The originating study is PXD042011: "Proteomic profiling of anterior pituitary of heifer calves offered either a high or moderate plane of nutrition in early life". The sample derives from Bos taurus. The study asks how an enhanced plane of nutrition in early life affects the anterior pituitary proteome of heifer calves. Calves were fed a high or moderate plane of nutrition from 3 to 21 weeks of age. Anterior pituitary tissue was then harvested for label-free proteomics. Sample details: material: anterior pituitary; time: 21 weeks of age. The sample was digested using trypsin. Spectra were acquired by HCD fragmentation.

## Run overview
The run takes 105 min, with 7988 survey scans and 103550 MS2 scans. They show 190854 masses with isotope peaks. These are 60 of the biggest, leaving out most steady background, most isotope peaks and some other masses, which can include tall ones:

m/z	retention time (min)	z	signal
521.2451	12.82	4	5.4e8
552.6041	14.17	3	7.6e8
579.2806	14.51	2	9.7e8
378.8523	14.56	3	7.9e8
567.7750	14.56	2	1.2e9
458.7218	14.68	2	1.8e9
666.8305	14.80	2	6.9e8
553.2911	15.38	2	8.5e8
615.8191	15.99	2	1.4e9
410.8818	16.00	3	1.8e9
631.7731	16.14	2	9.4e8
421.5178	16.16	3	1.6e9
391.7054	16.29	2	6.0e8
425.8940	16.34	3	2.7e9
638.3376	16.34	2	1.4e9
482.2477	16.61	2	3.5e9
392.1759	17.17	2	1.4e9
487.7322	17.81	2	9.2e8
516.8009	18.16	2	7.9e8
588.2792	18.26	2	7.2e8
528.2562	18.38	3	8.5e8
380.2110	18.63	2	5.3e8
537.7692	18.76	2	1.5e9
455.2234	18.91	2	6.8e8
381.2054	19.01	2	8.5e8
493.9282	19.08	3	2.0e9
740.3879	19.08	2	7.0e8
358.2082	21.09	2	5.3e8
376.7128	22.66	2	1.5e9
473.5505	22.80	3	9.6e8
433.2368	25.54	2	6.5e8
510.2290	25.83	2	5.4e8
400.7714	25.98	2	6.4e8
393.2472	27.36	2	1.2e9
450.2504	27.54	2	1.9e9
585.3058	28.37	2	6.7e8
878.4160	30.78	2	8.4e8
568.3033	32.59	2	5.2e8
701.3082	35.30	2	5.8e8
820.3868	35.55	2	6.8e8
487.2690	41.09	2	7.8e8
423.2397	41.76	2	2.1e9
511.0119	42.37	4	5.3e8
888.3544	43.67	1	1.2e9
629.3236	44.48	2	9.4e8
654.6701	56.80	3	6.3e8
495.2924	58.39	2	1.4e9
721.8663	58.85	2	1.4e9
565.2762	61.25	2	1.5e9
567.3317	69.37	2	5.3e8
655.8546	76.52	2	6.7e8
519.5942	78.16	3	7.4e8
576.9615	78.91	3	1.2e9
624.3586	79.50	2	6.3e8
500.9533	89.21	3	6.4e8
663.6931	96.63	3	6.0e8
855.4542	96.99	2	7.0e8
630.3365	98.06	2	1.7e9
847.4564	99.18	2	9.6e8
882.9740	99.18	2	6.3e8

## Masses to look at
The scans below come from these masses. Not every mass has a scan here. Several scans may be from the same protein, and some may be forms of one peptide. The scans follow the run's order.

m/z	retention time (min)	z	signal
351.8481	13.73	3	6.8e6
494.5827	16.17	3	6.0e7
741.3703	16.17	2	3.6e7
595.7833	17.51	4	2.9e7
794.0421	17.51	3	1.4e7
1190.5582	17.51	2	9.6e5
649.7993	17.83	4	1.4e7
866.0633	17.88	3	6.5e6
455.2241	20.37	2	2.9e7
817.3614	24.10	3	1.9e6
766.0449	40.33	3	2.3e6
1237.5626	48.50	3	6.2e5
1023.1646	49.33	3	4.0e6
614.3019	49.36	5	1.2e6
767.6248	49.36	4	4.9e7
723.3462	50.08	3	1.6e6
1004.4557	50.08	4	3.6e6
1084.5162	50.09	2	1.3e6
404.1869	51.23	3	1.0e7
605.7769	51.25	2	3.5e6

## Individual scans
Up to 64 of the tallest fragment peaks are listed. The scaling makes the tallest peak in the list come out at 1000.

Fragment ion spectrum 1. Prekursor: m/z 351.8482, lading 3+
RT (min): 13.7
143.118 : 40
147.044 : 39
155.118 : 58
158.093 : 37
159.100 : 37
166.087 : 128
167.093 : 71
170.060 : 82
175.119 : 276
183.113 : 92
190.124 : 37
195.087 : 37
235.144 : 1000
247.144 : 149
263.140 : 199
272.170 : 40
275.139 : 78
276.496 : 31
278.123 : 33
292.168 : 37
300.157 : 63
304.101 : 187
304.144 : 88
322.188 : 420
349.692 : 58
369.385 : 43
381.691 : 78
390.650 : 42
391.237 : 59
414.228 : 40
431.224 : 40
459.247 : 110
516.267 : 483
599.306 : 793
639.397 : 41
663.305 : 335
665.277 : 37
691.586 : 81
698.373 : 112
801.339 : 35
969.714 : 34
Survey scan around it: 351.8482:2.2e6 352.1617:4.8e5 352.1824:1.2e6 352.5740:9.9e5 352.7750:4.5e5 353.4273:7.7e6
Explained peaks: 175.119 = y(1), 322.188 = y(2), 459.247 = y(3), 516.267 = y(4), 663.305 = y(5), 381.691 = y(6)²⁺, 292.168 = b(2), 391.237 = b(3), 158.093 = y(1)-NH3, 599.306 = y(5)-CH4SO, 698.373 = y(6)-CH4SO, 349.692 = y(6)-CH4SO²⁺, 275.139 = b(2)-NH3
Call: KYVM(+15.99)GHFR
Chance of being right: 99%

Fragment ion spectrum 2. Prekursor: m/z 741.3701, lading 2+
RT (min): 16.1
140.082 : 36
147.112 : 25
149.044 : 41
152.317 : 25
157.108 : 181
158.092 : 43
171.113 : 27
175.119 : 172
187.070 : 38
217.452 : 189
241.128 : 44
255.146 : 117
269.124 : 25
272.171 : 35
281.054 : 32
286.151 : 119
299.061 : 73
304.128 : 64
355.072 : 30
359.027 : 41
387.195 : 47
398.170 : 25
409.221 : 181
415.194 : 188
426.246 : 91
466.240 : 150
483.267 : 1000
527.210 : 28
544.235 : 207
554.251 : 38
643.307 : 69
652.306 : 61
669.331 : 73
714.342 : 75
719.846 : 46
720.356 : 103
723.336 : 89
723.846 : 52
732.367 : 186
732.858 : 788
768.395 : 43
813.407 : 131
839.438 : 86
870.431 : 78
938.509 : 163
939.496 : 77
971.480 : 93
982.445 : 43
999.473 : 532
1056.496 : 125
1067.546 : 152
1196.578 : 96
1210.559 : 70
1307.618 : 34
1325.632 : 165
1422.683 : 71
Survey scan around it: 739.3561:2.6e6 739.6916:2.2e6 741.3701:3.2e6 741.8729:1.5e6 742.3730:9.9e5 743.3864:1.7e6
Explained peaks: 175.119 = y(1), 272.171 = y(2), 426.246 = y(4), 483.267 = y(5), 669.331 = y(7), 768.395 = y(8), 839.438 = y(9), 938.509 = y(10), 1067.546 = y(11), 1196.578 = y(12), 1325.632 = y(13), 286.151 = b(2), 415.194 = b(3), 544.235 = b(4), 643.307 = b(5), 714.342 = b(6), 813.407 = b(7), 870.431 = b(8), 999.473 = b(9), 1056.496 = b(10), 1210.559 = b(12), 1307.618 = b(13), 157.108 = y(1)-H2O, 158.092 = y(1)-NH3, 255.146 = y(2)-NH3, 409.221 = y(4)-NH3, 466.240 = y(5)-NH3, 652.306 = y(7)-NH3, 269.124 = b(2)-NH3, 398.170 = b(3)-NH3, 527.210 = b(4)-NH3, 982.445 = b(9)-NH3, 387.195 = a(3), 971.480 = a(9), 732.367 = precursor-H2O²⁺, 732.858 = precursor-NH3²⁺, 171.113 = internal VA, 187.070 = internal GE
Call: REEEVAVGEGPGPR
Chance of being right: 99%

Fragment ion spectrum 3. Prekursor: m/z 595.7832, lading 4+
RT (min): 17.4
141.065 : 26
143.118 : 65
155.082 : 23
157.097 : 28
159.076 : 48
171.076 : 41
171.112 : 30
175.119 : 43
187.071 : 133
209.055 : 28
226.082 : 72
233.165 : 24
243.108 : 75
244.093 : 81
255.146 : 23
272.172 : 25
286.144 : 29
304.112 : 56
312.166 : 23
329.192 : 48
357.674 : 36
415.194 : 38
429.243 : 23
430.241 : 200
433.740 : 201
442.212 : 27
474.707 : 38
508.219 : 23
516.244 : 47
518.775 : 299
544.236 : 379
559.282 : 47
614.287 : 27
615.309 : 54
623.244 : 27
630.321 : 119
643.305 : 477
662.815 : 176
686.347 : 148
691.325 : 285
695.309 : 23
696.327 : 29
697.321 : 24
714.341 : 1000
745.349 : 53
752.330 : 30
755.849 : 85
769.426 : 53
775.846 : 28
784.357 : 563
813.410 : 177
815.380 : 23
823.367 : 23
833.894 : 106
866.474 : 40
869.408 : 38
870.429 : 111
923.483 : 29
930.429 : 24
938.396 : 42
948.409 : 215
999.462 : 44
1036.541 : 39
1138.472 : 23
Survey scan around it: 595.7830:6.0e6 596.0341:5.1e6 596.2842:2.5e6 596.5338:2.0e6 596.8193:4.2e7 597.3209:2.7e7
Relative to scan 2, the neutral mass is about 898.38 Da heavier. The peaks in common include scan 2's b(3), b(4), b(5), b(6), b(7), b(8), y(1) and y(2).
Explained peaks: 175.119 = y(1), 272.172 = y(2), 329.192 = y(3), 430.241 = y(4), 559.282 = y(5), 630.321 = y(6), 745.349 = y(7), 614.287 = y(12)²⁺, 662.815 = y(13)²⁺, 442.212 = y(13)³⁺, 691.325 = y(14)²⁺, 755.849 = y(15)²⁺, 784.357 = y(16)²⁺, 833.894 = y(17)²⁺, 869.408 = y(18)²⁺, 415.194 = b(3), 544.236 = b(4), 643.305 = b(5), 714.341 = b(6), 357.674 = b(6)²⁺, 813.410 = b(7), 870.429 = b(8), 255.146 = y(2)-NH3, 312.166 = y(3)-NH3, 775.846 = y(16)-NH3²⁺, 696.327 = b(6)-H2O, 697.321 = b(6)-NH3, 516.244 = a(4), 615.309 = a(5), 686.347 = a(6), 141.065 = internal TG-H2O, 143.118 = internal VA-CO, 155.082 = internal GP, 157.097 = internal VG, 159.076 = internal TG, 171.112 = internal VA, 187.071 = internal GE, 226.082 = internal GEG-H2O, 244.093 = internal GEG
Call: REEEVAVGEGPGPRGDDAETGPR
Chance of being right: 99%

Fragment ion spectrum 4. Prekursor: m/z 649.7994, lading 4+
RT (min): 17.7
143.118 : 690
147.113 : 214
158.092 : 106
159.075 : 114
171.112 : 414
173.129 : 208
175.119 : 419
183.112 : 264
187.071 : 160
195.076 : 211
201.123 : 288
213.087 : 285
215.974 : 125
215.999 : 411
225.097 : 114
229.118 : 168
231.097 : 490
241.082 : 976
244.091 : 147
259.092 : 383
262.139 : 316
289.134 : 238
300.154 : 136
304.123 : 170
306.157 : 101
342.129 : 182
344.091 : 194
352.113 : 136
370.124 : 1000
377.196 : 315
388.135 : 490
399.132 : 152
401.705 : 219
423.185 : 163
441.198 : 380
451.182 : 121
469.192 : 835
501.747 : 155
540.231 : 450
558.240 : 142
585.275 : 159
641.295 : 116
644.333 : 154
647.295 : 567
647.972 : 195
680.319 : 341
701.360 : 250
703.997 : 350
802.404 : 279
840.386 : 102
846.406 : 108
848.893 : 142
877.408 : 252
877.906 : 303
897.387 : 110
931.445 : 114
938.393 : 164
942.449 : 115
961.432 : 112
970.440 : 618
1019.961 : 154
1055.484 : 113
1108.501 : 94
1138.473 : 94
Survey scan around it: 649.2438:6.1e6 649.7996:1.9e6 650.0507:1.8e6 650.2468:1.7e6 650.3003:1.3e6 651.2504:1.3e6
Explained peaks: 147.113 = y(1), 262.139 = y(2), 644.333 = y(5), 701.360 = y(6), 802.404 = y(7), 401.705 = y(7)²⁺, 931.445 = y(8), 501.747 = y(9)²⁺, 848.893 = y(16)²⁺, 877.408 = y(17)²⁺, 585.275 = y(17)³⁺, 970.440 = y(19)²⁺, 647.295 = y(19)³⁺, 680.319 = y(20)³⁺, 1055.484 = y(21)²⁺, 703.997 = y(21)³⁺, 259.092 = b(2), 388.135 = b(3), 558.240 = b(5), 840.386 = y(16)-NH3²⁺, 961.432 = y(19)-H2O²⁺, 241.082 = b(2)-H2O, 370.124 = b(3)-H2O, 469.192 = b(4)-H2O, 540.231 = b(5)-H2O, 231.097 = a(2), 143.118 = internal VA-CO, 159.075 = internal TG, 171.112 = internal VA, 187.071 = internal GE, 201.123 = internal EV-CO, 229.118 = internal EV, 244.091 = internal GEG, 300.154 = internal EVA, 877.906 = y(17)²⁺ iso1
Call: EEEVAVGEGPGPRGDDAETGPREDK
Chance of being right: 99%

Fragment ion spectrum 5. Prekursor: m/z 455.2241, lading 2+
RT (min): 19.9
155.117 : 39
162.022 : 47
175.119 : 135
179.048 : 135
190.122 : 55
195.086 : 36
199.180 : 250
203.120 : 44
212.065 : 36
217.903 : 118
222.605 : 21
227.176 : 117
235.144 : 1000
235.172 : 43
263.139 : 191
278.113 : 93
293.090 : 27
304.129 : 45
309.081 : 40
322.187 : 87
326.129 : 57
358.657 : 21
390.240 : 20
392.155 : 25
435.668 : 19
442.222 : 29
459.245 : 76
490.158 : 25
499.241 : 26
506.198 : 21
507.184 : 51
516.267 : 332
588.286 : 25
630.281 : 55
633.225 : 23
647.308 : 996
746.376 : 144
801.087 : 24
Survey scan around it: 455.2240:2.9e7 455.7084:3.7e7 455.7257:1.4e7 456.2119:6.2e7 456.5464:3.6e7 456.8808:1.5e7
Against scan 1, the neutral mass is about 144.09 Da lighter. Shared peaks include that scan's y(1), y(2), y(3) and y(4).
Explained peaks: 175.119 = y(1), 322.187 = y(2), 459.245 = y(3), 516.267 = y(4), 647.308 = y(5), 746.376 = y(6), 263.139 = b(2), 442.222 = y(3)-NH3, 499.241 = y(4)-NH3, 630.281 = y(5)-NH3, 235.144 = a(2), 195.086 = internal GH, 326.129 = internal MGH
Call: YVMGHFR
Chance of being right: 99%

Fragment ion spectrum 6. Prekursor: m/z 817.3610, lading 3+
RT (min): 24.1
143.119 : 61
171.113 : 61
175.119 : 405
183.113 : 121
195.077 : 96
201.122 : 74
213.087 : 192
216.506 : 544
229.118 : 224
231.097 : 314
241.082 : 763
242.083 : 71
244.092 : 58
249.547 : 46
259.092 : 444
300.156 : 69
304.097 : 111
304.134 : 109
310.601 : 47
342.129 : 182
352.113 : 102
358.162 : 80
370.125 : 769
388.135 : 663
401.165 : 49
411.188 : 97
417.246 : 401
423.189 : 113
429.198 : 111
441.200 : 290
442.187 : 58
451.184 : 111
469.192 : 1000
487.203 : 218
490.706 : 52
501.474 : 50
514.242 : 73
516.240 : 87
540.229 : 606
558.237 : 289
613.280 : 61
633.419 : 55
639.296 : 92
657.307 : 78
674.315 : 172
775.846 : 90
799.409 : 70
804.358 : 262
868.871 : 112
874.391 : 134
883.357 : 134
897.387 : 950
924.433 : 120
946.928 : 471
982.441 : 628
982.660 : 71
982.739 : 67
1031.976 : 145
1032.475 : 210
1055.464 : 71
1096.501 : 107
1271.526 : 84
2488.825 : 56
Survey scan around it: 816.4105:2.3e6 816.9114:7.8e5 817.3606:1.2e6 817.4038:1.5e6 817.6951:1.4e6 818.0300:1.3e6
Explained peaks: 516.240 = y(4), 674.315 = y(6), 874.391 = y(8), 775.846 = y(15)²⁺, 804.358 = y(16)²⁺, 868.871 = y(17)²⁺, 897.387 = y(18)²⁺, 946.928 = y(19)²⁺, 982.441 = y(20)²⁺, 1031.976 = y(21)²⁺, 1096.501 = y(22)²⁺, 259.092 = b(2), 388.135 = b(3), 487.203 = b(4), 558.237 = b(5), 657.307 = b(6), 241.082 = b(2)-H2O, 370.125 = b(3)-H2O, 469.192 = b(4)-H2O, 540.229 = b(5)-H2O, 639.296 = b(6)-H2O, 231.097 = a(2), 143.119 = internal VA-CO, 171.113 = internal VA, 201.122 = internal EV-CO, 229.118 = internal EV, 244.092 = internal GEG, 300.156 = internal EVA, 358.162 = internal EEV, 429.198 = internal EEVA, 1032.475 = y(21)²⁺ iso1
Call: EEEVAVGEGPGPRGD(-18.01)DAETGPRED
Chance of being right: 20%
Other contenders: EEEVAVGEGPGPRGDD(-18.01)AETGPRED [20%]; none of these [60%]

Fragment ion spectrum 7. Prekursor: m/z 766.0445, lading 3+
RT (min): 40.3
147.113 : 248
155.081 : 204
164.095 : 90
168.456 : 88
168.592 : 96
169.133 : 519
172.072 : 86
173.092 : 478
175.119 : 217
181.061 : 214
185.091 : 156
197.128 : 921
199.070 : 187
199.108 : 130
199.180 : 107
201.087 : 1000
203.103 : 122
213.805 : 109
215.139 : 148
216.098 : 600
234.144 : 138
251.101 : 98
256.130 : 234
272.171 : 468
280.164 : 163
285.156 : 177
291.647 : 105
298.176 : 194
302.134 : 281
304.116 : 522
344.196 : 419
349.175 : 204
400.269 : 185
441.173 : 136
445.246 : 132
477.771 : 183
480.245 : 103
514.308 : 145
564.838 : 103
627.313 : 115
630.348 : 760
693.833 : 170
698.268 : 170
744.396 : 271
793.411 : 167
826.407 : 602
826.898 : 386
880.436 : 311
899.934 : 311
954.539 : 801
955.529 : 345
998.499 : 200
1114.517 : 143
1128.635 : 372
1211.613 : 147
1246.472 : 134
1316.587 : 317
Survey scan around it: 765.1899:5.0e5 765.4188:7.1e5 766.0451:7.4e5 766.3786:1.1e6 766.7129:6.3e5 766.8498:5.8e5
Explained peaks: 147.113 = y(1), 400.269 = y(3), 514.308 = y(4), 744.396 = y(6), 954.539 = y(8), 477.771 = y(8)²⁺, 826.407 = y(15)²⁺, 899.934 = y(16)²⁺, 201.087 = b(2), 302.134 = b(3), 480.245 = b(5)-H2O, 627.313 = b(6)-H2O, 173.092 = a(2), 280.164 = internal TPV-H2O, 298.176 = internal TPV, 344.196 = internal PVF, 441.173 = internal PGNGD, 445.246 = internal TPVF
Call: AETPVFPGNGDEQPLTENPRK
Chance of being right: 90%

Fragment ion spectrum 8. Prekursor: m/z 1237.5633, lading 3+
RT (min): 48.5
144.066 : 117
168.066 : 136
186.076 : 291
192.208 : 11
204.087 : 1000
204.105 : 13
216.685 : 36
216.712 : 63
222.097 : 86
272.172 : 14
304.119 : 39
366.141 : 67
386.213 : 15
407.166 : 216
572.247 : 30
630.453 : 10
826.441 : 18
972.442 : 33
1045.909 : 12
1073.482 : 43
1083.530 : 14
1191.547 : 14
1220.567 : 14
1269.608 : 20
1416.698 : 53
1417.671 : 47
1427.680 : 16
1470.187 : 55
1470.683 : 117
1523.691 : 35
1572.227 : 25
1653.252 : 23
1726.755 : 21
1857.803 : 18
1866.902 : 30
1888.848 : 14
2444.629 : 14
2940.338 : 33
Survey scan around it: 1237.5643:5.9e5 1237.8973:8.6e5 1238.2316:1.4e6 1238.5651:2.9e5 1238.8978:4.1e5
Explained peaks: no ion series assigned
Call: no confident match

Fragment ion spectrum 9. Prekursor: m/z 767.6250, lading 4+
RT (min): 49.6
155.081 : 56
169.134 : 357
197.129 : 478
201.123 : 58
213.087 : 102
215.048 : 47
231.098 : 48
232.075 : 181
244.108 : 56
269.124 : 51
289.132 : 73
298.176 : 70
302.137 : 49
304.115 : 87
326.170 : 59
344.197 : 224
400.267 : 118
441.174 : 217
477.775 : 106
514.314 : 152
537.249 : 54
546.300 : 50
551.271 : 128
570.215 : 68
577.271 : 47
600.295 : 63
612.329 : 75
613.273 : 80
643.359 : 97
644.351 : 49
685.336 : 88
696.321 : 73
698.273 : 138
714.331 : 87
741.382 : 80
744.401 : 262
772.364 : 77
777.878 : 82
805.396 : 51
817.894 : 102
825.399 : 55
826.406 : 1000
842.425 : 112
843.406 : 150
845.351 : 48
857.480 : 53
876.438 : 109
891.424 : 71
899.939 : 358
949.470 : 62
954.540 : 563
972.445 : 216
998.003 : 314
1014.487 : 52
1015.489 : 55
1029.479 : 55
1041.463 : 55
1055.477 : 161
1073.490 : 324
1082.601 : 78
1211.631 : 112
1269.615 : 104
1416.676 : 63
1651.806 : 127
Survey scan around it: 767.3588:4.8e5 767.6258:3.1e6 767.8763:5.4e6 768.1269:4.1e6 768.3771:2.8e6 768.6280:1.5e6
Compared with scan 7, this peptide measures about 771.36 Da heavier. Recurring here: that scan's y(3), y(4), y(6), y(8), y(8)²⁺, y(15)²⁺ and y(16)²⁺. Moved by the same mass: that scan's b(2) to 972.445 (b(9) here), b(3) to 1073.490 (b(10) here).
Explained peaks: 400.267 = y(3), 514.314 = y(4), 643.359 = y(5), 744.401 = y(6), 857.480 = y(7), 954.540 = y(8), 477.775 = y(8)²⁺, 1082.601 = y(9), 1211.631 = y(10), 777.878 = y(14)²⁺, 1651.806 = y(15), 826.406 = y(15)²⁺, 551.271 = y(15)³⁺, 899.939 = y(16)²⁺, 600.295 = y(16)³⁺, 949.470 = y(17)²⁺, 998.003 = y(18)²⁺, 232.075 = b(2), 685.336 = b(6), 772.364 = b(7), 843.406 = b(8), 972.445 = b(9), 1073.490 = b(10), 537.249 = b(10)²⁺, 1269.615 = b(12), 1416.676 = b(13), 817.894 = y(15)-NH3²⁺, 891.424 = y(16)-NH3²⁺, 825.399 = b(8)-H2O, 1055.477 = b(10)-H2O, 577.271 = b(11)-NH3²⁺, 155.081 = internal PG, 169.134 = internal PV-CO, 197.129 = internal PV, 201.123 = internal LS, 213.087 = internal PD, 231.098 = internal ET, 269.124 = internal PGN, 289.132 = internal C(+57.02)K, 298.176 = internal TPV, 302.137 = internal AET, 326.170 = internal PDL, 344.197 = internal PVF, 441.174 = internal PGNGD, 570.215 = internal PGNGDE
Call: AC(+57.02)KPDLSAETPVFPGNGDEQPLTENPRK
Chance of being right: 99%

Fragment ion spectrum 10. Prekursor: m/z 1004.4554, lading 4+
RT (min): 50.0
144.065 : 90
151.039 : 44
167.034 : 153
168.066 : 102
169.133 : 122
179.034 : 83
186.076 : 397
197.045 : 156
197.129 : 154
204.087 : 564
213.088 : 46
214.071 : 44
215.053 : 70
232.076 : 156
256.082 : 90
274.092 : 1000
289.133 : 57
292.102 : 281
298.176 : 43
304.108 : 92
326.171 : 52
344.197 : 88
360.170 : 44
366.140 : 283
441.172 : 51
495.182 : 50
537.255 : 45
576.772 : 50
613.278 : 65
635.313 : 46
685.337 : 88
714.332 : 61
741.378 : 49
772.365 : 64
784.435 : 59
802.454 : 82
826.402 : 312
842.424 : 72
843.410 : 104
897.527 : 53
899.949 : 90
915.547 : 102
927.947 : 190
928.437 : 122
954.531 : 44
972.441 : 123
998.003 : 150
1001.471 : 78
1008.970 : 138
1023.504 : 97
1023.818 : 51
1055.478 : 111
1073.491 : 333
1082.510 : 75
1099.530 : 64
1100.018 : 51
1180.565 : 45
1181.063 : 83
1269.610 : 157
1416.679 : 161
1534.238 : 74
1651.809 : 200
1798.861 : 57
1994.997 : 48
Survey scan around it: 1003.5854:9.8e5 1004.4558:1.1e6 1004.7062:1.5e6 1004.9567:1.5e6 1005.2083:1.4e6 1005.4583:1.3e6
Explained peaks: no ion series assigned
Call: no confident match

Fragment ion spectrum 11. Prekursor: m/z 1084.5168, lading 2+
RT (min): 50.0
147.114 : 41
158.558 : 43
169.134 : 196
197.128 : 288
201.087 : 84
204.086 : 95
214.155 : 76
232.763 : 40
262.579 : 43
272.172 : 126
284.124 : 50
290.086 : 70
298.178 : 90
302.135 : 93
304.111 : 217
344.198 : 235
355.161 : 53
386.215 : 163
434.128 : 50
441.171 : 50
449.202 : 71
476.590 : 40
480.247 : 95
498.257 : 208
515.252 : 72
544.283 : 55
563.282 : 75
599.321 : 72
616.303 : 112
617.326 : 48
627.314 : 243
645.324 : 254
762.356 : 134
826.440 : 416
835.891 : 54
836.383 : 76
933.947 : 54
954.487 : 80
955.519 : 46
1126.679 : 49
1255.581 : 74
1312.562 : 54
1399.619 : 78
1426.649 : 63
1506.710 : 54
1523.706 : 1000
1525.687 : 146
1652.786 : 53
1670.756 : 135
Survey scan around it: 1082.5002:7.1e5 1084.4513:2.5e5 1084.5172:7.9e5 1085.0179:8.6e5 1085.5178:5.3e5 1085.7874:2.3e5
Against scan 7, the neutral mass is about 128.09 Da lighter. Recurring here: scan 7's b(2) and b(3). Moved by the same mass, divided by the ion's charge: scan 7's y(3) to 272.172 (y(2) here), y(4) to 386.215 (y(3) here), y(6) to 616.303 (y(5) here), y(8) to 826.440 (y(7) here), y(15)²⁺ to 762.356 (y(14)²⁺ here).
Explained peaks: 272.172 = y(2), 386.215 = y(3), 515.252 = y(4), 616.303 = y(5), 826.440 = y(7), 954.487 = y(8), 1255.581 = y(11), 1426.649 = y(13), 1523.706 = y(14), 762.356 = y(14)²⁺, 1670.756 = y(15), 835.891 = y(15)²⁺, 933.947 = y(17)²⁺, 201.087 = b(2), 302.135 = b(3), 498.257 = b(5), 645.324 = b(6), 1652.786 = y(15)-H2O, 284.124 = b(3)-H2O, 480.247 = b(5)-H2O, 627.314 = b(6)-H2O, 617.326 = a(6), 169.134 = internal PV-CO, 197.128 = internal PV, 298.178 = internal TPV, 344.198 = internal PVF, 355.161 = internal EQP, 441.171 = internal PGNGD
Call: AETPVFPGNGDEQPLTENPR
Chance of being right: 99%

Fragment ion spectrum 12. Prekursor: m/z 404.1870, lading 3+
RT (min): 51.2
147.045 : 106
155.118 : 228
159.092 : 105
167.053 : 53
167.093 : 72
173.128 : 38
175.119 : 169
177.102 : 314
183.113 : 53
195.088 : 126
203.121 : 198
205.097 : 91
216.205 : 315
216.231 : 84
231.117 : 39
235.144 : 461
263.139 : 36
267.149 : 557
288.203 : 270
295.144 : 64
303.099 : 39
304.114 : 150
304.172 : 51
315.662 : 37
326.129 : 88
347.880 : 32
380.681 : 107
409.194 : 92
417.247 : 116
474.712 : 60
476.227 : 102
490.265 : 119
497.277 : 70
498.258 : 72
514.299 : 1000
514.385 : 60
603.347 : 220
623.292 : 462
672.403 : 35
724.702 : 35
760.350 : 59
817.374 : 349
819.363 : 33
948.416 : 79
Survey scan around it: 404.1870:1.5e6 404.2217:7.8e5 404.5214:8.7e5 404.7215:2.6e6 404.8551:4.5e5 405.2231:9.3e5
Against scan 5, this peptide measures about 301.11 Da heavier. The peaks in common include that scan's b(2). Moved by the same mass: scan 5's y(1) to 476.227 (y(3) here), y(2) to 623.292 (y(4) here), y(3) to 760.350 (y(5) here), y(4) to 817.374 (y(6) here), y(5) to 948.416 (y(7) here).
Explained peaks: 476.227 = y(3), 623.292 = y(4), 760.350 = y(5), 380.681 = y(5)²⁺, 817.374 = y(6), 409.194 = y(6)²⁺, 948.416 = y(7), 474.712 = y(7)²⁺, 263.139 = b(2), 235.144 = a(2), 326.129 = internal MGH, 498.258 = internal GHFR, 159.092 = W immonium
Call: YVMGHFRWD
Chance of being right: 99%

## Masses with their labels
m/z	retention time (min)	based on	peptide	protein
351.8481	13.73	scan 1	KYVM(+15.99)GHFR	POMC
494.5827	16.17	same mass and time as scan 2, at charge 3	REEEVAVGEGPGPR	POMC
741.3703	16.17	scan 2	REEEVAVGEGPGPR	POMC
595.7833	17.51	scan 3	REEEVAVGEGPGPRGDDAETGPR	POMC
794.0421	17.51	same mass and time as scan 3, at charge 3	REEEVAVGEGPGPRGDDAETGPR	POMC
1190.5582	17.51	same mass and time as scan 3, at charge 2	REEEVAVGEGPGPRGDDAETGPR	POMC
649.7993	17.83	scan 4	EEEVAVGEGPGPRGDDAETGPREDK	POMC
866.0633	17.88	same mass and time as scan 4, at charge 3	EEEVAVGEGPGPRGDDAETGPREDK	POMC
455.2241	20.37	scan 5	YVMGHFR	POMC
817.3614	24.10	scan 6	EEEVAVGEGPGPRGD(-18.01)DAETGPRED (only a guess)	POMC, if the peptide is right
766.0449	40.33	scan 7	AETPVFPGNGDEQPLTENPRK	POMC
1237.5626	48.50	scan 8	unknown	-
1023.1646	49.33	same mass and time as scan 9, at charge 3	AC(+57.02)KPDLSAETPVFPGNGDEQPLTENPRK	POMC
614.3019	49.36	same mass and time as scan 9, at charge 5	AC(+57.02)KPDLSAETPVFPGNGDEQPLTENPRK	POMC
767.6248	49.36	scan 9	AC(+57.02)KPDLSAETPVFPGNGDEQPLTENPRK	POMC
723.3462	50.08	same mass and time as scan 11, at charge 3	AETPVFPGNGDEQPLTENPR	POMC
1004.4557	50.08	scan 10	unknown	-
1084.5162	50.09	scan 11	AETPVFPGNGDEQPLTENPR	POMC
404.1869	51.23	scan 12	YVMGHFRWD	POMC
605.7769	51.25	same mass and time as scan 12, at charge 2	YVMGHFRWD	POMC

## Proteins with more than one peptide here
- Scans 1, 2, 3, 4, 5, 7, 9, 11 and 12: 9 peptides of Pro-opiomelanocortin (POMC, P01190). These scans cover residues 49-85 and 105-130 of its 265 residues. Scan 6 may belong here too.